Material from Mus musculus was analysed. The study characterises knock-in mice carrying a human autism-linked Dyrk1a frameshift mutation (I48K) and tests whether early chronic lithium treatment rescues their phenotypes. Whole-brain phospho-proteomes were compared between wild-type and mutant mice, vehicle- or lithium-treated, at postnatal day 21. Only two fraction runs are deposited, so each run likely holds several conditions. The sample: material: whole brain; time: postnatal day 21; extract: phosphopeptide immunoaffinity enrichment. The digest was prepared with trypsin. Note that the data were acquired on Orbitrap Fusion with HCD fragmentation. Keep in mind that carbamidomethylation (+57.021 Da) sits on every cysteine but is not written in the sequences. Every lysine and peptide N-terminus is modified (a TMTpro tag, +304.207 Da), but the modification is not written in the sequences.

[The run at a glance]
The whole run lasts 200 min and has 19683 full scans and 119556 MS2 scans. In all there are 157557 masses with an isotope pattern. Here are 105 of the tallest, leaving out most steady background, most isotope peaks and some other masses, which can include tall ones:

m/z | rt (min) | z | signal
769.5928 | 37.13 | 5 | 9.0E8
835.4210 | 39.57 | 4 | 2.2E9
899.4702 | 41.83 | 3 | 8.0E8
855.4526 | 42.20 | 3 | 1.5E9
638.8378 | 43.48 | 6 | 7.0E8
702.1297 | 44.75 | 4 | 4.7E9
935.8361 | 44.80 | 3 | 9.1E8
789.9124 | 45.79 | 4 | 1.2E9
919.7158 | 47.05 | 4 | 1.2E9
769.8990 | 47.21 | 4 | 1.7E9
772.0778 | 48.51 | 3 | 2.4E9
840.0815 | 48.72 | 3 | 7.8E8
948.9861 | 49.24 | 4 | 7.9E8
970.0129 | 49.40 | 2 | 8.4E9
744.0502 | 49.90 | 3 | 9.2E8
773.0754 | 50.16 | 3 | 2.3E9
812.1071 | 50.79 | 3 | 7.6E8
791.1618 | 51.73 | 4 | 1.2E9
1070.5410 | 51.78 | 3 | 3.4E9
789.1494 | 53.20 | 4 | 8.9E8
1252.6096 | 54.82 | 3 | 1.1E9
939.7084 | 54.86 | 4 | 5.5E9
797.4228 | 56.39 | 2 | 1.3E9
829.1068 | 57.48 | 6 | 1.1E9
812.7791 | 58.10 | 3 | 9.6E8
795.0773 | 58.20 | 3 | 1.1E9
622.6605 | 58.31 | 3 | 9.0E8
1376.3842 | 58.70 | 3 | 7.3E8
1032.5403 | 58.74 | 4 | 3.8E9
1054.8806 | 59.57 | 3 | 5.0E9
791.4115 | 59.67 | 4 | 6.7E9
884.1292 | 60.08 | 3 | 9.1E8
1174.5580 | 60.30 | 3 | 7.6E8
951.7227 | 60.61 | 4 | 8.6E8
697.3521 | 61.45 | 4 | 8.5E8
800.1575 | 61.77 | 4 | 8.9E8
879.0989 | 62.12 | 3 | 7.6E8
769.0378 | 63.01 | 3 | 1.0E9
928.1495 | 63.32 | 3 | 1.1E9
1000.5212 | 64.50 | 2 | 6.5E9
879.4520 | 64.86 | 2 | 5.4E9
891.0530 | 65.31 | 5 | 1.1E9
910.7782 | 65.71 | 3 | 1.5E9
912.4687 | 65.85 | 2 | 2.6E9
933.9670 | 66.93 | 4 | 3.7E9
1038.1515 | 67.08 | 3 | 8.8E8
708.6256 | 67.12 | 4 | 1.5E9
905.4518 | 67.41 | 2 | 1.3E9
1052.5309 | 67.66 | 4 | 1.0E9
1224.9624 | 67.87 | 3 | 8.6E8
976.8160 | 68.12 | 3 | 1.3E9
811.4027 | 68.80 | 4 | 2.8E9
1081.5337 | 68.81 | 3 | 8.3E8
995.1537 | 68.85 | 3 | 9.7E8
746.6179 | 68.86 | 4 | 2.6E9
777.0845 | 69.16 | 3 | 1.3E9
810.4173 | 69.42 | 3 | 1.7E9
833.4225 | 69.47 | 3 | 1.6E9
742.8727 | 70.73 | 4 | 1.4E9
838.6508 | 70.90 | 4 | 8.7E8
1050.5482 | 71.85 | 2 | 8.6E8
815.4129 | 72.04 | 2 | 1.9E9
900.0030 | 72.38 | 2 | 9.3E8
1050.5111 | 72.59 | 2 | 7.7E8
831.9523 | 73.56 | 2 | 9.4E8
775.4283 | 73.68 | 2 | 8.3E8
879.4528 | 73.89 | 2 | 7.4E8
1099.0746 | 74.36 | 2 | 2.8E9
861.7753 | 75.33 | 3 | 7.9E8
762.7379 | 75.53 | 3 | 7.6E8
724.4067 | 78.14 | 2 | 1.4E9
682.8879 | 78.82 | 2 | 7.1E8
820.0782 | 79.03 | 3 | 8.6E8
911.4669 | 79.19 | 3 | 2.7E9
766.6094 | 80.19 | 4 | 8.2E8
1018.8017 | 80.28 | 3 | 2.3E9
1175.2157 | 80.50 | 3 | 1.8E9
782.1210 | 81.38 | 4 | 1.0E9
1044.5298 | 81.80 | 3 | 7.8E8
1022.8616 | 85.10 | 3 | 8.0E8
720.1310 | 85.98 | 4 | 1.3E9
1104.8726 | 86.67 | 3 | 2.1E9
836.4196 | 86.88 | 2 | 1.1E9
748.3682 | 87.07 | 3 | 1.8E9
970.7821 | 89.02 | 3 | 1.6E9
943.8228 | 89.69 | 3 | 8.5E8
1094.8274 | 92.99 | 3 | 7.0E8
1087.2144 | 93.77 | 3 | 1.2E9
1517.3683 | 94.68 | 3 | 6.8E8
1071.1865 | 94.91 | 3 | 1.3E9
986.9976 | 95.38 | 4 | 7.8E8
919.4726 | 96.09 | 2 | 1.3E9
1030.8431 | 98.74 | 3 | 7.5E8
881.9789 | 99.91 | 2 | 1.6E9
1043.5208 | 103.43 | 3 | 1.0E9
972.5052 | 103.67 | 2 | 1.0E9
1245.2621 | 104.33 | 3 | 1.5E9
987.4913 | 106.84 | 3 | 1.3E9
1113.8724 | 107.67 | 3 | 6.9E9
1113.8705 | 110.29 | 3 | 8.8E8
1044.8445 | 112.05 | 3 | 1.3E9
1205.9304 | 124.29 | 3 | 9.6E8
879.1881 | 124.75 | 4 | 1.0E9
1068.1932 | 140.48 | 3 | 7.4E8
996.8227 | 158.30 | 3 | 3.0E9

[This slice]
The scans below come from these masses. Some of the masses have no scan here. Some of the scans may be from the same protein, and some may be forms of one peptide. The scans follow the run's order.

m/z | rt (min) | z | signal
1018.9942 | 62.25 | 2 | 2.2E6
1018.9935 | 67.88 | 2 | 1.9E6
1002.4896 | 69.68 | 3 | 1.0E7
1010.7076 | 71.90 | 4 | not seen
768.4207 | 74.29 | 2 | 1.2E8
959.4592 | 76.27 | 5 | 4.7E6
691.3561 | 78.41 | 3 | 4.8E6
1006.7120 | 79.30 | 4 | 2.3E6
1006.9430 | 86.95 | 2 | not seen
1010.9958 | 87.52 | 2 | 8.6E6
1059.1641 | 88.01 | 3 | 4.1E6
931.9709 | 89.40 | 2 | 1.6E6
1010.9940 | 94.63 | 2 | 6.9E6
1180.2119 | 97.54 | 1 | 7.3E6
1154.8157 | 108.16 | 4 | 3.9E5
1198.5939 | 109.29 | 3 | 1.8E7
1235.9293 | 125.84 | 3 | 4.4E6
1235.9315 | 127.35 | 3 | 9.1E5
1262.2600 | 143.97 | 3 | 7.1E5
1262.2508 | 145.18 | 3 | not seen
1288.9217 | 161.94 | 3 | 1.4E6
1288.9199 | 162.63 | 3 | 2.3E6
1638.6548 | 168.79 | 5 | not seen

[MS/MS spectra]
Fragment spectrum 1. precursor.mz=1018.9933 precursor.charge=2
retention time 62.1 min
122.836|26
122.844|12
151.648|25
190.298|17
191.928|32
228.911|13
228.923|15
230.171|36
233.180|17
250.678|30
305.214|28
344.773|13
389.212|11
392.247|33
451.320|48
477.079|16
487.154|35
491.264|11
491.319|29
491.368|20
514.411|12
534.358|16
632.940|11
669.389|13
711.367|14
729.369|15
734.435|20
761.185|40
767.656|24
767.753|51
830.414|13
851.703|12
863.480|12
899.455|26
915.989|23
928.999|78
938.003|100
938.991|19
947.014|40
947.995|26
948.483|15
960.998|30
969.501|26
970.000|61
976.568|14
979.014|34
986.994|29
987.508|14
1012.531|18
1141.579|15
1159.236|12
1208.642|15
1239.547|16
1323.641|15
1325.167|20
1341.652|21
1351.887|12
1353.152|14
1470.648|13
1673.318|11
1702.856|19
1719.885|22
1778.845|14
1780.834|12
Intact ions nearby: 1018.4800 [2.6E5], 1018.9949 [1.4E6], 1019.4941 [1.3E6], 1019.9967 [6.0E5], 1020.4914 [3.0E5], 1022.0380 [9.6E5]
Candidate: SYSSTS[Phospho]IEEAM[Oxidation]K (95%)
Source protein: RalBP1-associated Eps domain-containing protein 2 (Reps2, Q80XA6)
Peak labels: y1 451.32 | y3 669.39 | b1 392.25 | b4 729.37 | b5 830.41 | b8 1239.55 | y2-CH4SO 534.36 | y4-CH4SO 734.44 | y5-CH4SO 863.48 | y6-CH4SO 976.57 | b4-H2O 711.37 | b6-H3PO4 899.46 | b7-H3PO4 1012.53 | b8-H3PO4 1141.58 | b10-H3PO4 1341.65 | prec-H3PO4²⁺ 970.00 | prec-CH4SO²⁺ 986.99 | tag ion 305.21

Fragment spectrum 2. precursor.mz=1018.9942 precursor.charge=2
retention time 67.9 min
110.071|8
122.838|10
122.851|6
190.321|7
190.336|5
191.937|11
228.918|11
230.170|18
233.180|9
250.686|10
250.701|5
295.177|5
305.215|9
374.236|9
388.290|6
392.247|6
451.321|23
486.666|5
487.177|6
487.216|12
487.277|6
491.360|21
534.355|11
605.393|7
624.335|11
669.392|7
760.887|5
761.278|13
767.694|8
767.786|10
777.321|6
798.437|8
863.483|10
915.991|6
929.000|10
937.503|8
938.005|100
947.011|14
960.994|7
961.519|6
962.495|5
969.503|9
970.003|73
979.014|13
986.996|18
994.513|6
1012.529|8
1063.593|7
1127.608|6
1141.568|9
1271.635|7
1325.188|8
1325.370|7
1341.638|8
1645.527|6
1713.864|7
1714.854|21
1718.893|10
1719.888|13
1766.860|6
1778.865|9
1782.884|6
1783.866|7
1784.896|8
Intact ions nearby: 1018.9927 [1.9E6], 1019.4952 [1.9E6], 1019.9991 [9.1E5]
Same precursor as scan 1, but 6 min later. A modification may sit on another residue here, which would move the fragments between the two sites. Recurring here: scan 1's b1, y1 and y3.
Candidate: SYS[Phospho]STSIEEAM[Oxidation]K (70%) or SYSS[Phospho]TSIEEAM[Oxidation]K (15%) or S[Phospho]YSSTSIEEAM[Oxidation]K (5%) or SYSST[Phospho]SIEEAM[Oxidation]K (5%)
Too few site-determining ions to place the modification firmly.
Source protein: RalBP1-associated Eps domain-containing protein 2 (Reps2, Q80XA6)
Peak labels, taking the likeliest candidate: y1 451.32 | y3 669.39 | y4 798.44 | b1 392.25 | y2-CH4SO 534.36 | y3-CH4SO 605.39 | y5-CH4SO 863.48 | y7-CH4SO 1063.59 | b3-H3PO4 624.34 | b7-H3PO4 1012.53 | b8-H3PO4 1141.57 | prec-H3PO4²⁺ 970.00 | prec-CH4SO²⁺ 987.00 | tag ion 305.22

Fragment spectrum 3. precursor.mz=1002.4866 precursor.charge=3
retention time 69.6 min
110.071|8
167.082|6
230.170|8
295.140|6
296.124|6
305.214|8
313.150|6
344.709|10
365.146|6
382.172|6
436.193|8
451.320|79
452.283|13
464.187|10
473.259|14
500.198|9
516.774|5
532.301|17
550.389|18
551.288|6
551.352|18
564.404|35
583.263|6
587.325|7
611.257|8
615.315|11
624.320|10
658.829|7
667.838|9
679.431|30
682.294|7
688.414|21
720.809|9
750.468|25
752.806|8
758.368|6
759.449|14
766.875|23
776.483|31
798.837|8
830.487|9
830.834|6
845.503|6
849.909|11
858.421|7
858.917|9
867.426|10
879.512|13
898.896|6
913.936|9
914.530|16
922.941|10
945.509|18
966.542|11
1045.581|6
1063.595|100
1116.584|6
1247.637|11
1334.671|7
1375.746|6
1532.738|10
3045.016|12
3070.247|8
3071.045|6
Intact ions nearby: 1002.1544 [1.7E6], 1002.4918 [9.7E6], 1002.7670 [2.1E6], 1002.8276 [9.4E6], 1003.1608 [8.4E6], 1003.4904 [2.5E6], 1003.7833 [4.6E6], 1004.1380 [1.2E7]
Candidate: FVHAADSSQSES[Phospho]PSQPSEADIK (95%)
Source protein: Nuclear factor 1 A-type (Nfia, Q02780)
Peak labels: y1 451.32 | y2 564.40 | y3 679.43 | y4 750.47 | y5 879.51 | y6 966.54 | y7 1063.60 | y7²⁺ 532.30 | y10 1375.75 | b1 452.28 | b2 551.35 | b3 688.41 | b3²⁺ 344.71 | b4 759.45 | b5 830.49 | b6 945.51 | b6²⁺ 473.26 | b7²⁺ 516.77 | b9 1247.64 | b9²⁺ 624.32 | b10 1334.67 | b10²⁺ 667.84 | y7-H2O 1045.58 | y8-H2O²⁺ 587.33 | b8-H2O²⁺ 551.29 | b9-H2O²⁺ 615.32 | b10-H2O²⁺ 658.83 | b12-H3PO4 1532.74 | b12-H3PO4²⁺ 766.88 | b14-H3PO4²⁺ 858.92 | b14-H2O²⁺ 898.90 | b15-H3PO4²⁺ 922.94 | int. PSQ-H2O 295.14 | int. PSQ 313.15 | int. PSEAD 500.20 | immonium H 110.07 | tag ion 305.21

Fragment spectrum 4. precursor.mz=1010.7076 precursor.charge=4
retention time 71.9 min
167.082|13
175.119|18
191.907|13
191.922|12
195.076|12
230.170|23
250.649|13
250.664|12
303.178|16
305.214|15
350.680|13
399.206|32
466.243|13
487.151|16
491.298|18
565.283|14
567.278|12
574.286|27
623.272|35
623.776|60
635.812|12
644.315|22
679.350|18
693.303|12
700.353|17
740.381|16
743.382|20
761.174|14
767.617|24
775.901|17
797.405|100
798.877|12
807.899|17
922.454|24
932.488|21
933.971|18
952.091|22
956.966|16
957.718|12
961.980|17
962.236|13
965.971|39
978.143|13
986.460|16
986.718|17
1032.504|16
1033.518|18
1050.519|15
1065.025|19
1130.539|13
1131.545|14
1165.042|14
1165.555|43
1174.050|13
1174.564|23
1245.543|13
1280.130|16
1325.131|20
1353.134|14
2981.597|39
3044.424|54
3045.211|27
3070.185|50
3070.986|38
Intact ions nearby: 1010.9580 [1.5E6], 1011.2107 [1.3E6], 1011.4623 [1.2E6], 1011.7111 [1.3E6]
Candidate: M[Oxidation]DNEDKQETQSPTMSPLAS[Phospho]PPSS[Phospho]PPHYQR (85%) or M[Oxidation]DNEDKQETQSPTMSPLAS[Phospho]PPS[Phospho]SPPHYQR (15%)
Too few site-determining ions to place the modification firmly.
Source protein: RalBP1-associated Eps domain-containing protein 2 (Reps2, Q80XA6)
Peak labels, taking the likeliest candidate: y1 175.12 | y2 303.18 | y3 466.24 | y5 700.35 | y5²⁺ 350.68 | y6 797.41 | y6²⁺ 399.21 | y10 1245.54 | y10²⁺ 623.27 | b2 567.28 | b6²⁺ 679.35 | b7²⁺ 743.38 | b8²⁺ 807.90 | b10²⁺ 922.45 | b11²⁺ 965.97 | b13²⁺ 1065.03 | b14²⁺ 1130.54 | b15²⁺ 1174.05 | y9-H3PO4 1050.52 | y10-H3PO4²⁺ 574.29 | y12-H3PO4²⁺ 693.30 | b11-H2O²⁺ 956.97 | b15-H2O²⁺ 1165.04 | tag ion 305.21

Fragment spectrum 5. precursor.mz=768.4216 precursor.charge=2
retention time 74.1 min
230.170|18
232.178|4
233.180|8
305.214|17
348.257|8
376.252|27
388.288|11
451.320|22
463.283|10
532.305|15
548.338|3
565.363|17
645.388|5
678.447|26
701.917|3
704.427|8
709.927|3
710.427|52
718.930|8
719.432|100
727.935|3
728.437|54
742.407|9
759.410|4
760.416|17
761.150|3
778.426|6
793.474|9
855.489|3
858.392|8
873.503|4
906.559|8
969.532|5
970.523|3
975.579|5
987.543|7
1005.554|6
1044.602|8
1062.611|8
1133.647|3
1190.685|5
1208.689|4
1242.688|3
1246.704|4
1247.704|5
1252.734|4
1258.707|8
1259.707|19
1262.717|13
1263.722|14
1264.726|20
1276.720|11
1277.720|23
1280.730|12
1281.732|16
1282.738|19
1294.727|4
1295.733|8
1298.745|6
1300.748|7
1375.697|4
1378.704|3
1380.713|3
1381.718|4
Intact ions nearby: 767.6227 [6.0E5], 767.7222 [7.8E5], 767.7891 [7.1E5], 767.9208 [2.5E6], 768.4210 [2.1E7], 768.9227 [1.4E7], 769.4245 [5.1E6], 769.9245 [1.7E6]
Candidate: ASS[Phospho]LDLNK (99%)
Source protein: RalBP1-associated Eps domain-containing protein 2 (Reps2, Q80XA6)
Peak labels: y1 451.32 | y2 565.36 | y3 678.45 | y4 793.47 | y5 906.56 | b1 376.25 | b2 463.28 | b5 858.39 | y2-NH3 548.34 | y6-H3PO4 975.58 | y7-H3PO4 1062.61 | b3-H3PO4 532.31 | b4-H3PO4 645.39 | b5-H3PO4 760.42 | b6-H3PO4 873.50 | b7-H3PO4 987.54 | a1 348.26 | prec-H3PO4²⁺ 719.43 | prec-H2O²⁺ 759.41 | tag ion 305.21

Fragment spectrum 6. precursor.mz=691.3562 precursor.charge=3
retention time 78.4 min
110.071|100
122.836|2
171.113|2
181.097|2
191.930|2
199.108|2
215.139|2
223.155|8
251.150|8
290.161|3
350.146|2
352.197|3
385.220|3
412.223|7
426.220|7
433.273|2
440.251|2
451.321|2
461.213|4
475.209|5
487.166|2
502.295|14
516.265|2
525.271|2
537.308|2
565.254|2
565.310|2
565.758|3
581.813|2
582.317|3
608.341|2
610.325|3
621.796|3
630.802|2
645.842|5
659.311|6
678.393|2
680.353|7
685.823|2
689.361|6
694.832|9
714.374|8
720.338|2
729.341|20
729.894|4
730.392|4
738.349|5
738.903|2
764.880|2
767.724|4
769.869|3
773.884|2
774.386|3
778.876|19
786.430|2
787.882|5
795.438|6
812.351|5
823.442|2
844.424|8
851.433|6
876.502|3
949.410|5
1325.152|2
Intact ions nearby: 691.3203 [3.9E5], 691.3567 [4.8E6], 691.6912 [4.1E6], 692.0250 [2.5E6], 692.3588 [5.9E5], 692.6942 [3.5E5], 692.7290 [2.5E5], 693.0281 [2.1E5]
Candidate: unidentified

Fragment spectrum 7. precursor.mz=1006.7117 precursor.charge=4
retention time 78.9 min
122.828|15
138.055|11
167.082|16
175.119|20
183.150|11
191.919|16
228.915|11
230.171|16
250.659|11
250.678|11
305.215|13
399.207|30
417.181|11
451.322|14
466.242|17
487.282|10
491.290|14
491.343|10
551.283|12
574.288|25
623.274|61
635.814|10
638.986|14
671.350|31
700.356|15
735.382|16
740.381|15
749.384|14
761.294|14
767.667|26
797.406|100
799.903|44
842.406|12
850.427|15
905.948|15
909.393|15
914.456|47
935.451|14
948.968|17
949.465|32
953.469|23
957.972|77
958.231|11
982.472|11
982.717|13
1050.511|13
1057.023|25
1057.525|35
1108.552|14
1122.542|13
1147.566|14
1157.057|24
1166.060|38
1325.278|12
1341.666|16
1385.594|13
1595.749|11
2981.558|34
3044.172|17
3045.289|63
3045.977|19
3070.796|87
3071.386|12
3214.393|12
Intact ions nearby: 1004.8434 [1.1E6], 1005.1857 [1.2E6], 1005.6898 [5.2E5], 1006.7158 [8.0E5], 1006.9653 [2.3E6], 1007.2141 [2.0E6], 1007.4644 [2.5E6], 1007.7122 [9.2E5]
Relative to scan 4, the neutral mass is about 15.98 Da lighter. Shared peaks include scan 4's y1, y3, y5, y6, y6²⁺ and y10²⁺. Shifted by that mass, divided by the ion's charge: that scan's b2 to 551.28, b6²⁺ to 671.35, b7²⁺ to 735.38, b8²⁺ to 799.90, b10²⁺ to 914.46.
Candidate: MDNEDKQETQSPTMSPLAS[Phospho]PPSS[Phospho]PPHYQR (80%) or MDNEDKQETQSPTMSPLAS[Phospho]PPS[Phospho]SPPHYQR (15%)
Too few site-determining ions to place the modification firmly.
Source protein: RalBP1-associated Eps domain-containing protein 2 (Reps2, Q80XA6)
Peak labels, taking the likeliest candidate: y1 175.12 | y3 466.24 | y5 700.36 | y6 797.41 | y6²⁺ 399.21 | y10²⁺ 623.27 | b2 551.28 | b5 909.39 | b6²⁺ 671.35 | b7²⁺ 735.38 | b8²⁺ 799.90 | b9²⁺ 850.43 | b10²⁺ 914.46 | b11²⁺ 957.97 | b13²⁺ 1057.02 | b14²⁺ 1122.54 | b15²⁺ 1166.06 | y9-H3PO4 1050.51 | y10-H3PO4 1147.57 | y10-H3PO4²⁺ 574.29 | y12-H3PO4 1385.59 | y14-H3PO4 1595.75 | b10-NH3²⁺ 905.95 | b11-H2O²⁺ 948.97 | b11-NH3²⁺ 949.47 | b15-H2O²⁺ 1157.06 | int. SPTM 417.18 | tag ion 305.22 | b13²⁺ isotope 1057.53

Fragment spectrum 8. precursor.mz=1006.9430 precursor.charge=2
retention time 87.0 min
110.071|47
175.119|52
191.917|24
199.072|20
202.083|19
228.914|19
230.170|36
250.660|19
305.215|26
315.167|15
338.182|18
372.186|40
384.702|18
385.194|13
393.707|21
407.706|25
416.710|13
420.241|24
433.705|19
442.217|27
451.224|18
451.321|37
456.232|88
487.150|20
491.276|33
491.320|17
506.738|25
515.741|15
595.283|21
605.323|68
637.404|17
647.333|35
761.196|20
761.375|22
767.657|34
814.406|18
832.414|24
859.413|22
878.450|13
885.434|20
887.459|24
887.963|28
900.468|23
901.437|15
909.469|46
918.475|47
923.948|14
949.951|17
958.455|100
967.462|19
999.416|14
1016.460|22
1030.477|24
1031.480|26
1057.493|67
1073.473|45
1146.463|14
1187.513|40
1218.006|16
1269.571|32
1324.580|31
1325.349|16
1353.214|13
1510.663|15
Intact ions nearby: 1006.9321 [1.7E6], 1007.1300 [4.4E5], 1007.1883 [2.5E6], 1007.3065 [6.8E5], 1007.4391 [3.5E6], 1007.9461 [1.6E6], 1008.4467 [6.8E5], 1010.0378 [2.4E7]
Candidate: no peptide assigned

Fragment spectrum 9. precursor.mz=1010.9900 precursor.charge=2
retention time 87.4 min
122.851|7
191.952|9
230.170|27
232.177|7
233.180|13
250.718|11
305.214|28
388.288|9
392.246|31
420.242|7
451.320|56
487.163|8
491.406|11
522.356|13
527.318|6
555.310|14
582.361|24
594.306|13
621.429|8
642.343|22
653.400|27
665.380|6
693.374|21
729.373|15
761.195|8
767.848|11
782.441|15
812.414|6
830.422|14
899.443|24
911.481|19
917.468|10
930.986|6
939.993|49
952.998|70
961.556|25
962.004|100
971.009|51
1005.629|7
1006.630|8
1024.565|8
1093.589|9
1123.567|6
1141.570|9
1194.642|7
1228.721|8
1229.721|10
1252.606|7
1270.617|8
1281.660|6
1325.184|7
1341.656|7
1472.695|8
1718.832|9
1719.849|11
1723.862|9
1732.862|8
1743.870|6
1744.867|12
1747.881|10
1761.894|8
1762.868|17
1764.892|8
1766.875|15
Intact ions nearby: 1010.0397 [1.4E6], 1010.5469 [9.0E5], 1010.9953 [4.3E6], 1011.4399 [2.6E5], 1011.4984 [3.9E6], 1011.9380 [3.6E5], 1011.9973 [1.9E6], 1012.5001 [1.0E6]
Against scan 1, the neutral mass is about 16.01 Da lighter. The peaks in common include that scan's b1, b4, b5 and y1.
Candidate: SYSSTS[Phospho]IEEAMK (99%)
Source protein: RalBP1-associated Eps domain-containing protein 2 (Reps2, Q80XA6)
Peak labels: y1 451.32 | y2 582.36 | y3 653.40 | y4 782.44 | y5 911.48 | y6 1024.57 | b1 392.25 | b2 555.31 | b3 642.34 | b4 729.37 | b5 830.42 | y7-H3PO4 1093.59 | y8-H3PO4 1194.64 | y9-H3PO4 1281.66 | b5-H2O 812.41 | b6-H3PO4 899.44 | b8-H3PO4 1141.57 | b9-H3PO4 1270.62 | b10-H3PO4 1341.66 | b11-H3PO4 1472.70 | a2 527.32 | prec-H3PO4²⁺ 962.00 | tag ion 305.21

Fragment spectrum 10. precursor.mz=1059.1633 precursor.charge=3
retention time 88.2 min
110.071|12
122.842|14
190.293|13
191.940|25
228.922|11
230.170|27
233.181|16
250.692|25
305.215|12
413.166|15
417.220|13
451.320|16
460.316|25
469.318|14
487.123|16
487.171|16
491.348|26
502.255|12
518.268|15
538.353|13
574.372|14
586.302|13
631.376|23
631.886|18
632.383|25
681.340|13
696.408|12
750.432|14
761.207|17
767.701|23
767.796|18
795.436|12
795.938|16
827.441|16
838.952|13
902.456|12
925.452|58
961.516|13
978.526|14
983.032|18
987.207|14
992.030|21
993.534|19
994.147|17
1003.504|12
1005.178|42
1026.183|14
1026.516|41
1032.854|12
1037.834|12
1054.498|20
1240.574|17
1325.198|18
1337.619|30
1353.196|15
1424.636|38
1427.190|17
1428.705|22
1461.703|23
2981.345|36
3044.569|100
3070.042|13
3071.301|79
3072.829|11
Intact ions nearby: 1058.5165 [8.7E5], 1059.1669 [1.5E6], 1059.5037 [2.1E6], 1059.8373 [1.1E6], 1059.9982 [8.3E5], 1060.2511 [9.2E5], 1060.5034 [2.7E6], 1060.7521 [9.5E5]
Candidate: LKS[Phospho]VEDEM[Oxidation]DSPGEEPFYTGQGR (99%)
Source protein: Nuclear factor 1 A-type (Nfia, Q02780)
Peak labels: y4 417.22 | y5 518.27 | y6 681.34 | y8 925.45 | y9 1054.50 | y11 1240.57 | y12 1337.62 | y13 1424.64 | b3-H3PO4²⁺ 460.32 | b5-H3PO4²⁺ 574.37 | b6-H3PO4²⁺ 631.89 | b7-H3PO4²⁺ 696.41 | b9-H3PO4²⁺ 827.44 | prec-H3PO4³⁺ 1026.52 | prec-CH4SO³⁺ 1037.83 | int. PGEE 413.17 | tag ion 305.22 | b6-H3PO4²⁺ isotope 632.38

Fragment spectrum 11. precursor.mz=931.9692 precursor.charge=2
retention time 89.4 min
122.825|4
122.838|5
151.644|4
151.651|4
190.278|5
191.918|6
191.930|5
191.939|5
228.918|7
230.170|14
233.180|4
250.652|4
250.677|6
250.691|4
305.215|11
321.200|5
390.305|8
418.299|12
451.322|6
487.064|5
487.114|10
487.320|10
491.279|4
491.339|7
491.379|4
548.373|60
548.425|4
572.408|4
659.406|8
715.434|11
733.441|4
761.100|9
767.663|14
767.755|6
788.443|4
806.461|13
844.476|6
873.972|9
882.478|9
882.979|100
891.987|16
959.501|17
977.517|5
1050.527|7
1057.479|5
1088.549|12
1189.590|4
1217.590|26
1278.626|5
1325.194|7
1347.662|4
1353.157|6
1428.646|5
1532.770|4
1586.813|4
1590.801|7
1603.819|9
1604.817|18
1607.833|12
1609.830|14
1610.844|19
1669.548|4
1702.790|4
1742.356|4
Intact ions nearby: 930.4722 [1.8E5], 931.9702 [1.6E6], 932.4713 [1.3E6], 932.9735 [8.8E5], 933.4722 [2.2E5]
Candidate: LS[Phospho]LDEDEEPK (99%)
Source protein: Adhesion G protein-coupled receptor B2 (Adgrb2, Q8CGM1)
Peak labels: y1 451.32 | y2 548.37 | y4 806.46 | y6 1050.53 | b1 418.30 | b6 1057.48 | y3-H2O 659.41 | y4-H2O 788.44 | y9-H3PO4 1347.66 | b2-H3PO4 487.32 | b4-H3PO4 715.43 | b5-H3PO4 844.48 | b6-H3PO4 959.50 | b7-H3PO4 1088.55 | b8-H3PO4 1217.59 | a1 390.31 | prec-H3PO4²⁺ 882.98 | tag ion 305.22

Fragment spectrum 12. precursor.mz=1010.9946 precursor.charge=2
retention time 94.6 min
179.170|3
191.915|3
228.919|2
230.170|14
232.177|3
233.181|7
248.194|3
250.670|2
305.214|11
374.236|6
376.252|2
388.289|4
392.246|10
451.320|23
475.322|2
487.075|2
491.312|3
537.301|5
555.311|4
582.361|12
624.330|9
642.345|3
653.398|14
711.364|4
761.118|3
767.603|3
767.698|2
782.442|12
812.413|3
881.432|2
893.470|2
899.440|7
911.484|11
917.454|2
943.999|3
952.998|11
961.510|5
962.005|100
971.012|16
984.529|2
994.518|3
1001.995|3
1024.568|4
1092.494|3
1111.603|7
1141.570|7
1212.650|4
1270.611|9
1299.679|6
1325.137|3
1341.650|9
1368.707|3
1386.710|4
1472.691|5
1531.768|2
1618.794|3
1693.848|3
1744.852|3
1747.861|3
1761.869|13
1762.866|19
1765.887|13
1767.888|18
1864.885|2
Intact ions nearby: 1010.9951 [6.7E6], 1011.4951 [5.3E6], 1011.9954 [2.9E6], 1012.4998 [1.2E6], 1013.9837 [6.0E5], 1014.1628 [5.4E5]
Same precursor as scan 9, but 7 min later. A modification may sit on another residue here, which would move the fragments between the two sites. Shared peaks include scan 9's b1, b2, y1, y2, y3, y4, y5 and y6.
Candidate: SYS[Phospho]STSIEEAMK (75%) or SYSS[Phospho]TSIEEAMK (25%)
Too few site-determining ions to place the modification firmly.
Source protein: RalBP1-associated Eps domain-containing protein 2 (Reps2, Q80XA6)
Peak labels, taking the likeliest candidate: y1 451.32 | y2 582.36 | y3 653.40 | y4 782.44 | y5 911.48 | y6 1024.57 | y7 1111.60 | y8 1212.65 | y9 1299.68 | b1 392.25 | b2 555.31 | y5-H2O 893.47 | y10-H3PO4 1368.71 | y11-H3PO4 1531.77 | b2-H2O 537.30 | b3-H3PO4 624.33 | b4-H3PO4 711.36 | b5-H3PO4 812.41 | b6-H3PO4 899.44 | b7-H2O 1092.49 | b8-H3PO4 1141.57 | b9-H3PO4 1270.61 | b10-H3PO4 1341.65 | b11-H3PO4 1472.69 | prec-H3PO4²⁺ 962.01 | prec-H2O²⁺ 1002.00 | tag ion 305.21

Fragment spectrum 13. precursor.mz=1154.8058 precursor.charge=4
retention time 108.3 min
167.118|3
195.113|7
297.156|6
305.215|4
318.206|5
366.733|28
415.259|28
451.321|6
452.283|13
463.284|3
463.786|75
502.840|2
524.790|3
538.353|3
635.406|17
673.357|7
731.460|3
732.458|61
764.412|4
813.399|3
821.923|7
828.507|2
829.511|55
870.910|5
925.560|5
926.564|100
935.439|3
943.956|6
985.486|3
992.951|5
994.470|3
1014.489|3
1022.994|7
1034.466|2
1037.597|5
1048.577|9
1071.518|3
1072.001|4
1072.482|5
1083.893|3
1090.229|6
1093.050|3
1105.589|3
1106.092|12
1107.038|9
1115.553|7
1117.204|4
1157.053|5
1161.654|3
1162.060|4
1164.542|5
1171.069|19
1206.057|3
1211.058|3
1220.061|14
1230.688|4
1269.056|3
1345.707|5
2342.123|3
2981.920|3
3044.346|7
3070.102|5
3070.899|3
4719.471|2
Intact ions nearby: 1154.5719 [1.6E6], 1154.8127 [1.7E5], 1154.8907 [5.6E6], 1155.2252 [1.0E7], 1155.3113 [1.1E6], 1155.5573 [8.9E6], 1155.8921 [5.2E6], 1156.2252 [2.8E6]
Candidate: SADEPGLYMAQTGDPAAEEWSPWSVCSLTCGQGLQVRTR picked at isotope +1 (45%) or QASPNHRANSAEGGNGLEEDVSAEETSFSDQPVFFREFR (10%) or other (45%)
More than one sequence is compatible with the scan.
Source protein: Adhesion G protein-coupled receptor B2 (Adgrb2, Q8CGM1), if the peptide is right
Peak labels, taking the likeliest candidate: y7 829.51 | y7²⁺ 415.26 | b2 463.28 | tag ion 305.22

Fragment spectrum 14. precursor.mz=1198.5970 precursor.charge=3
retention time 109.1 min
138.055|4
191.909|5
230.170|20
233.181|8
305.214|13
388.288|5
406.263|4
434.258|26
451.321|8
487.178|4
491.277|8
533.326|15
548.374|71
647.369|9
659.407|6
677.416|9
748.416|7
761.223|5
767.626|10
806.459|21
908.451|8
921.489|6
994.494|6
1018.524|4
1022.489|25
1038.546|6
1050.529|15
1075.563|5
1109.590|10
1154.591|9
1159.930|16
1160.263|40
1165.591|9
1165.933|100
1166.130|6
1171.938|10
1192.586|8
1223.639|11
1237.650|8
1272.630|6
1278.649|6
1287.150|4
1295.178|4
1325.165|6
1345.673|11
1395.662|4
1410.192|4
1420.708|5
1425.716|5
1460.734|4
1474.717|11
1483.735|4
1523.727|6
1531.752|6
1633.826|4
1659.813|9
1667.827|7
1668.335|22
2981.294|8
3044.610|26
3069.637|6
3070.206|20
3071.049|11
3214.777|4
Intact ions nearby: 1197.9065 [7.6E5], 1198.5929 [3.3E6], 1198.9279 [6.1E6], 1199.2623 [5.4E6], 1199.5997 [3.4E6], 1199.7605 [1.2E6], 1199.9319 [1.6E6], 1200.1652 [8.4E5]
Against scan 11, this peptide measures about 1730.85 Da heavier. Recurring here: that scan's y1, y2, y4 and y6.
Candidate: EVNTCNPSTITGTLSRLS[Phospho]LDEDEEPK (90%)
Source protein: Adhesion G protein-coupled receptor B2 (Adgrb2, Q8CGM1)
Peak labels: y1 451.32 | y2 548.37 | y3 677.42 | y4 806.46 | y5 921.49 | y6 1050.53 | y8 1278.65 | b1 434.26 | b2 533.33 | b3 647.37 | b4 748.42 | b5 908.45 | b6 1022.49 | b10 1420.71 | b16²⁺ 1018.52 | b20²⁺ 1272.63 | y3-H2O 659.41 | y10-H3PO4 1460.73 | y16-H3PO4²⁺ 1038.55 | y20-H3PO4²⁺ 1237.65 | b19-H3PO4²⁺ 1166.13 | b20-H3PO4²⁺ 1223.64 | b22-H3PO4²⁺ 1345.67 | b23-H3PO4²⁺ 1410.19 | b24-H3PO4²⁺ 1474.72 | a1 406.26 | a6 994.49 | prec-H3PO4³⁺ 1165.93 | prec-H2O³⁺ 1192.59 | tag ion 305.21

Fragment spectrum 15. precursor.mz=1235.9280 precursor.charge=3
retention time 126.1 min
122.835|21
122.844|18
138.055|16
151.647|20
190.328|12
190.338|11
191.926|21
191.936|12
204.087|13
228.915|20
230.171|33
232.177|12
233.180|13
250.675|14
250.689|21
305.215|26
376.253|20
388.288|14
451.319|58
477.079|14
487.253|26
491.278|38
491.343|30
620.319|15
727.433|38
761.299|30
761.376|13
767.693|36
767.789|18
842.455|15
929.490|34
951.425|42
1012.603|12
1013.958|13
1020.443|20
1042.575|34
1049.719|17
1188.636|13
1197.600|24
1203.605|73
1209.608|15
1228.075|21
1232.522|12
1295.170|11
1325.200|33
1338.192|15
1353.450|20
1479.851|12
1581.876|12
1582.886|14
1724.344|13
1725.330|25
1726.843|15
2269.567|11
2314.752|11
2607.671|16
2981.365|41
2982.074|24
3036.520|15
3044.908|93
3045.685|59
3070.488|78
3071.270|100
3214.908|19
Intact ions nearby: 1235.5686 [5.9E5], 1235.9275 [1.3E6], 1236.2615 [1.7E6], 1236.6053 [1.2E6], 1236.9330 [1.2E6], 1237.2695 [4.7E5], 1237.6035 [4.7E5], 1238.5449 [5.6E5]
Candidate: ADESEDS[Phospho]PDSCKN[Deamidated]GQLQILSDFEK (90%)
Source protein: Adhesion G protein-coupled receptor B2 (Adgrb2, Q8CGM1)
Peak labels: y1 451.32 | y3 727.43 | y4 842.46 | y5 929.49 | y6 1042.58 | y11 1581.88 | y15²⁺ 1188.64 | b1 376.25 | b2 491.28 | b3 620.32 | b6 951.43 | b7-H3PO4 1020.44 | b9-H3PO4 1232.52 | b13-H3PO4²⁺ 1013.96 | tag ion 305.22 | y11 isotope 1582.89

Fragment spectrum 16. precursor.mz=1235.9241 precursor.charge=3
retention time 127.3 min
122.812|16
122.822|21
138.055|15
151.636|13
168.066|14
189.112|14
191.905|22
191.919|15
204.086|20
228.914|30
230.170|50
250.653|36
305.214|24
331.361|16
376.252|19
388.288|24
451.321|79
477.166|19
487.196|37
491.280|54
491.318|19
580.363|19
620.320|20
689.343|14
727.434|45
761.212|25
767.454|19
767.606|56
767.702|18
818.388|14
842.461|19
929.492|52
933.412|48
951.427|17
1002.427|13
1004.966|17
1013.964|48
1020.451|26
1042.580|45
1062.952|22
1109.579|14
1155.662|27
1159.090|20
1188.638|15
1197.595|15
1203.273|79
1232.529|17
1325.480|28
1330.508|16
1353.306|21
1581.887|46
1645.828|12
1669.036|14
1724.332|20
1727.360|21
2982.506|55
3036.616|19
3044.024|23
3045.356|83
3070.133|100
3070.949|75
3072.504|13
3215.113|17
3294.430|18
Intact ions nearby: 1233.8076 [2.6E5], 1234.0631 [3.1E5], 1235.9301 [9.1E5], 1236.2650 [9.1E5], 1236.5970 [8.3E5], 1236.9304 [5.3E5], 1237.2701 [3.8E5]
The same precursor as scan 15. Recurring here: scan 15's b6, y1, y3, y4, y5, y6, y11 and y15²⁺.
Candidate: ADESEDS[Phospho]PDSCKN[Deamidated]GQLQILSDFEK (90%)
Source protein: Adhesion G protein-coupled receptor B2 (Adgrb2, Q8CGM1)
Peak labels: y1 451.32 | y2 580.36 | y3 727.43 | y4 842.46 | y5 929.49 | y6 1042.58 | y7 1155.66 | y11 1581.89 | y15²⁺ 1188.64 | b1 376.25 | b2 491.28 | b3 620.32 | b6 951.43 | b9 1330.51 | b13²⁺ 1062.95 | b4-H2O 689.34 | b5-H2O 818.39 | b6-H2O 933.41 | b7-H3PO4 1020.45 | b9-H3PO4 1232.53 | b13-H3PO4²⁺ 1013.96 | prec-H3PO4³⁺ 1203.27 | tag ion 305.21

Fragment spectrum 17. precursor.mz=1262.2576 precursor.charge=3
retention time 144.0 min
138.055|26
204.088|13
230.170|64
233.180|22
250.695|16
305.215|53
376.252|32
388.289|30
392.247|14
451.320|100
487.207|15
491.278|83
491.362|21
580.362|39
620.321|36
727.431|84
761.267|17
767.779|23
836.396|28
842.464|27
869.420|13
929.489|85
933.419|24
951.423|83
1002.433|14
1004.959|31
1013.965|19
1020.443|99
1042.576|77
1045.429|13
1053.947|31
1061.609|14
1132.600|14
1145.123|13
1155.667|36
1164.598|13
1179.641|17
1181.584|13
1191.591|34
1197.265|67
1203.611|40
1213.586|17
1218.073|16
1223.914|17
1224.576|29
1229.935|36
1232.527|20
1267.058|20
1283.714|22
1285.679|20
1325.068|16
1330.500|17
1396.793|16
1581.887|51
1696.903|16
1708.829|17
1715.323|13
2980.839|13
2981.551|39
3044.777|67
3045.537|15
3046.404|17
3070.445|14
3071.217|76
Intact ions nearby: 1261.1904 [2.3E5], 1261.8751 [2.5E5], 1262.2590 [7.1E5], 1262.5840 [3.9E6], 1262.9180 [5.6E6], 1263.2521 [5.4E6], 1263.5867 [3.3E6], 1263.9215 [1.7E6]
Compared with scan 15, this peptide measures about 78.99 Da heavier. Shared peaks include scan 15's b3, b6, y1, y3, y4, y5, y6 and y11.
Candidate: ADESEDS[Phospho]PDS[Phospho]CKNGQLQILSDFEK (99%)
Source protein: Adhesion G protein-coupled receptor B2 (Adgrb2, Q8CGM1)
Peak labels: y1 451.32 | y2 580.36 | y3 727.43 | y4 842.46 | y5 929.49 | y6 1042.58 | y7 1155.67 | y8 1283.71 | y9 1396.79 | y11 1581.89 | b1 376.25 | b2 491.28 | b3 620.32 | b5 836.40 | b6 951.42 | b9 1330.50 | b12²⁺ 1045.43 | b6-H2O 933.42 | b7-H3PO4 1020.44 | b9-H3PO4 1232.53 | tag ion 305.22

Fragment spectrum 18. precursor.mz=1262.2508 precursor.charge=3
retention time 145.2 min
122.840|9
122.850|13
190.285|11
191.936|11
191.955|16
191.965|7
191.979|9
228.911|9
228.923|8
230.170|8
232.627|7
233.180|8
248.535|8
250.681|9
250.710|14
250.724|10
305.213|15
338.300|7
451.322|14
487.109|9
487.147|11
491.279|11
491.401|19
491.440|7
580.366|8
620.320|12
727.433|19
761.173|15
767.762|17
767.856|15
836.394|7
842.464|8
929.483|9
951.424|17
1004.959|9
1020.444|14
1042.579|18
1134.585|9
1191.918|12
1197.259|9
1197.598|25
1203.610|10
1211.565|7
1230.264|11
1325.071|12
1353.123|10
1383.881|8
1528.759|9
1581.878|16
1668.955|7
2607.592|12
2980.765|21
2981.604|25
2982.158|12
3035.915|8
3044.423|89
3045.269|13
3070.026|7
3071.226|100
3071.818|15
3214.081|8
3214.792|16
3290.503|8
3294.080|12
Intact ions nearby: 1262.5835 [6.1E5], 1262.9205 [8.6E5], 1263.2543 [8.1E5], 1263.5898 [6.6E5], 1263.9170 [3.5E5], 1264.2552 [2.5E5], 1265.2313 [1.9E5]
The same precursor as scan 17. The peaks in common include scan 17's b6, y1, y2, y3, y4, y5, y6 and y11.
Candidate: ADESEDS[Phospho]PDS[Phospho]CKNGQLQILSDFEK (99%)
Source protein: Adhesion G protein-coupled receptor B2 (Adgrb2, Q8CGM1)
Peak labels: y1 451.32 | y2 580.37 | y3 727.43 | y4 842.46 | y5 929.48 | y6 1042.58 | y11 1581.88 | b2 491.28 | b3 620.32 | b5 836.39 | b6 951.42 | b7-H3PO4 1020.44 | tag ion 305.21

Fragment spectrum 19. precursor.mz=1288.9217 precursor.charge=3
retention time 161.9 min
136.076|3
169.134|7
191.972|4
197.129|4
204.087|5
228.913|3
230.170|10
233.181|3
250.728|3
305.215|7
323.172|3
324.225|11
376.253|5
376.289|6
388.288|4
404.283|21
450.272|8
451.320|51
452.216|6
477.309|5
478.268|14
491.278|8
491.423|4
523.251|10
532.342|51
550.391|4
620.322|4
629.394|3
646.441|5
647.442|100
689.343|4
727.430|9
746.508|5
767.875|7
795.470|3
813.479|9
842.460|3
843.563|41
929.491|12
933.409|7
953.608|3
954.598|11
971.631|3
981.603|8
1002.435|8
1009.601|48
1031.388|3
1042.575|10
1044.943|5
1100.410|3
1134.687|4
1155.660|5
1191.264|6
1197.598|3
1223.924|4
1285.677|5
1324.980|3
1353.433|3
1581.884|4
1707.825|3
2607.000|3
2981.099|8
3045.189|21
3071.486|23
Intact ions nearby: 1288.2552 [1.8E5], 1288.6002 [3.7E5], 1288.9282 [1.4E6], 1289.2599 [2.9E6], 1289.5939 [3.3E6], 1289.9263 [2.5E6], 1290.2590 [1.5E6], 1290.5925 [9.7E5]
Compared with scan 17, the neutral mass is about 79.99 Da heavier. The peaks in common include that scan's b3, y1, y3, y4, y5, y6, y7 and y11.
Candidate: ADES[Phospho]EDS[Phospho]PDS[Phospho]CKNGQLQILSDFEK (98%)
Source protein: Adhesion G protein-coupled receptor B2 (Adgrb2, Q8CGM1)
Peak labels: y1 451.32 | y3 727.43 | y4 842.46 | y5 929.49 | y6 1042.58 | y7 1155.66 | y11 1581.88 | b1 376.25 | b2 491.28 | b3 620.32 | b6 1031.39 | b4-H3PO4 689.34 | b6-H3PO4 933.41 | b7-H3PO4 1100.41 | tag ion 305.22

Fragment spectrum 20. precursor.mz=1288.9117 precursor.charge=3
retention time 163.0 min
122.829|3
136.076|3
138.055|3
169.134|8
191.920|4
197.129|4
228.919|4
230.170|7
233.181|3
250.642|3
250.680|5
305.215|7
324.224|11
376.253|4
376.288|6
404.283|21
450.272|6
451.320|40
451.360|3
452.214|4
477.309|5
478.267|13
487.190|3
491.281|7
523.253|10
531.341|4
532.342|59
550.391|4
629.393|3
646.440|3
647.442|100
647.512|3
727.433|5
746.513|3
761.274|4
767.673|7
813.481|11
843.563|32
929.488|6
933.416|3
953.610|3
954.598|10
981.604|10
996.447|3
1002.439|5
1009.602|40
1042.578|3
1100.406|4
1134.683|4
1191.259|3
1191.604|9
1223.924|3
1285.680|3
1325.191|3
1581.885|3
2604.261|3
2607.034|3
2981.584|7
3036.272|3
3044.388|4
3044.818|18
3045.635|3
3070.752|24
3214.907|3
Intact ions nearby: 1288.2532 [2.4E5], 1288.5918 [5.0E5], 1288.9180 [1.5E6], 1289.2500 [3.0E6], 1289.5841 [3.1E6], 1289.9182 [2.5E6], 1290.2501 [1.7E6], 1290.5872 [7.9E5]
The same precursor as scan 19. Shared peaks include that scan's b1, b2, y1, y3, y5, y6 and y11.
Candidate: ADES[Phospho]EDS[Phospho]PDS[Phospho]CKNGQLQILSDFEK (85%) or other (15%)
Source protein: Adhesion G protein-coupled receptor B2 (Adgrb2, Q8CGM1)
Peak labels: y1 451.32 | y3 727.43 | y5 929.49 | y6 1042.58 | y11 1581.89 | b1 376.25 | b2 491.28 | b6-H3PO4 933.42 | b7-H3PO4 1100.41 | tag ion 305.22

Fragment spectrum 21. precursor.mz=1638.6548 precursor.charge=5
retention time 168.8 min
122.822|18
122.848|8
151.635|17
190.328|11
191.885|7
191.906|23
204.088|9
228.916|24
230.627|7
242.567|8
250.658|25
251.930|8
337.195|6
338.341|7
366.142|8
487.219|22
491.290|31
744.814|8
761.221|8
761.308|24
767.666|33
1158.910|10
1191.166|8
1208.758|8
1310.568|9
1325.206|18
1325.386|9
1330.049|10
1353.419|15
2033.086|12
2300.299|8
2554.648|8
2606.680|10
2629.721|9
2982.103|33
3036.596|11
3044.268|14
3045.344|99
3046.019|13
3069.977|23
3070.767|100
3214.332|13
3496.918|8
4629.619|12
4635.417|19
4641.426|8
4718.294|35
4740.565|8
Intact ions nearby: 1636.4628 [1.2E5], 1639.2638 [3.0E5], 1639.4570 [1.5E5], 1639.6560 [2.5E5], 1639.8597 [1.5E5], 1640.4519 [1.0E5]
Candidate: unknown

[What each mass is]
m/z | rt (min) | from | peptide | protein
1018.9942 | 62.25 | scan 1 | SYSSTS[Phospho]IEEAM[Oxidation]K | Reps2
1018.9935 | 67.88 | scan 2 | SYS[Phospho]STSIEEAM[Oxidation]K (site uncertain) | Reps2
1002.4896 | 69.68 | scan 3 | FVHAADSSQSES[Phospho]PSQPSEADIK | Nfia
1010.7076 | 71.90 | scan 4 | M[Oxidation]DNEDKQETQSPTMSPLAS[Phospho]PPSS[Phospho]PPHYQR (site uncertain) | Reps2
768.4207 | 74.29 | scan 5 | ASS[Phospho]LDLNK | Reps2
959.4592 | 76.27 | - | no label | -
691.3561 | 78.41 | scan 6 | no label | -
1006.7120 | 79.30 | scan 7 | MDNEDKQETQSPTMSPLAS[Phospho]PPSS[Phospho]PPHYQR (site uncertain) | Reps2
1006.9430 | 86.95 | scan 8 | no label | -
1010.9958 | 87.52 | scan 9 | SYSSTS[Phospho]IEEAMK | Reps2
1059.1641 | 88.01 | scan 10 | LKS[Phospho]VEDEM[Oxidation]DSPGEEPFYTGQGR | Nfia
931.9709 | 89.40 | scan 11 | LS[Phospho]LDEDEEPK | Adgrb2
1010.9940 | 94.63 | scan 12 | SYS[Phospho]STSIEEAMK (site uncertain) | Reps2
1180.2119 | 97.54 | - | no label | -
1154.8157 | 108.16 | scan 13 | SADEPGLYMAQTGDPAAEEWSPWSVCSLTCGQGLQVRTR picked at isotope +1 (only a guess) | Adgrb2, if the peptide is right
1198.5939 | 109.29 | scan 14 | EVNTCNPSTITGTLSRLS[Phospho]LDEDEEPK | Adgrb2
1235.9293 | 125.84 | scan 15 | ADESEDS[Phospho]PDSCKN[Deamidated]GQLQILSDFEK | Adgrb2
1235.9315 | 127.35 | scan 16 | ADESEDS[Phospho]PDSCKN[Deamidated]GQLQILSDFEK | Adgrb2
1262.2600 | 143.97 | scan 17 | ADESEDS[Phospho]PDS[Phospho]CKNGQLQILSDFEK | Adgrb2
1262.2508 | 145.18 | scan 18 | ADESEDS[Phospho]PDS[Phospho]CKNGQLQILSDFEK | Adgrb2
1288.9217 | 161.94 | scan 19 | ADES[Phospho]EDS[Phospho]PDS[Phospho]CKNGQLQILSDFEK | Adgrb2
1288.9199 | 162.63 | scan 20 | ADES[Phospho]EDS[Phospho]PDS[Phospho]CKNGQLQILSDFEK | Adgrb2
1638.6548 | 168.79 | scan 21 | no label | -

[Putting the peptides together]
- Scans 1, 2, 4, 5, 7, 9 and 12: 3 peptides of RalBP1-associated Eps domain-containing protein 2 (Reps2, Q80XA6). These scans cover residues 163-191, 448-459 and 478-485 of its 647 residues.
- Scans 3 and 10: 2 peptides of Nuclear factor 1 A-type (Nfia, Q02780). These scans cover residues 205-226 and 301-322 of its 532 residues.
- Scans 11, 14, 15, 16, 17, 18, 19 and 20: 3 peptides of Adhesion G protein-coupled receptor B2 (Adgrb2, Q8CGM1). These scans cover residues 1216-1239 and 1252-1277 of its 1561 residues. Scan 13 may belong here too.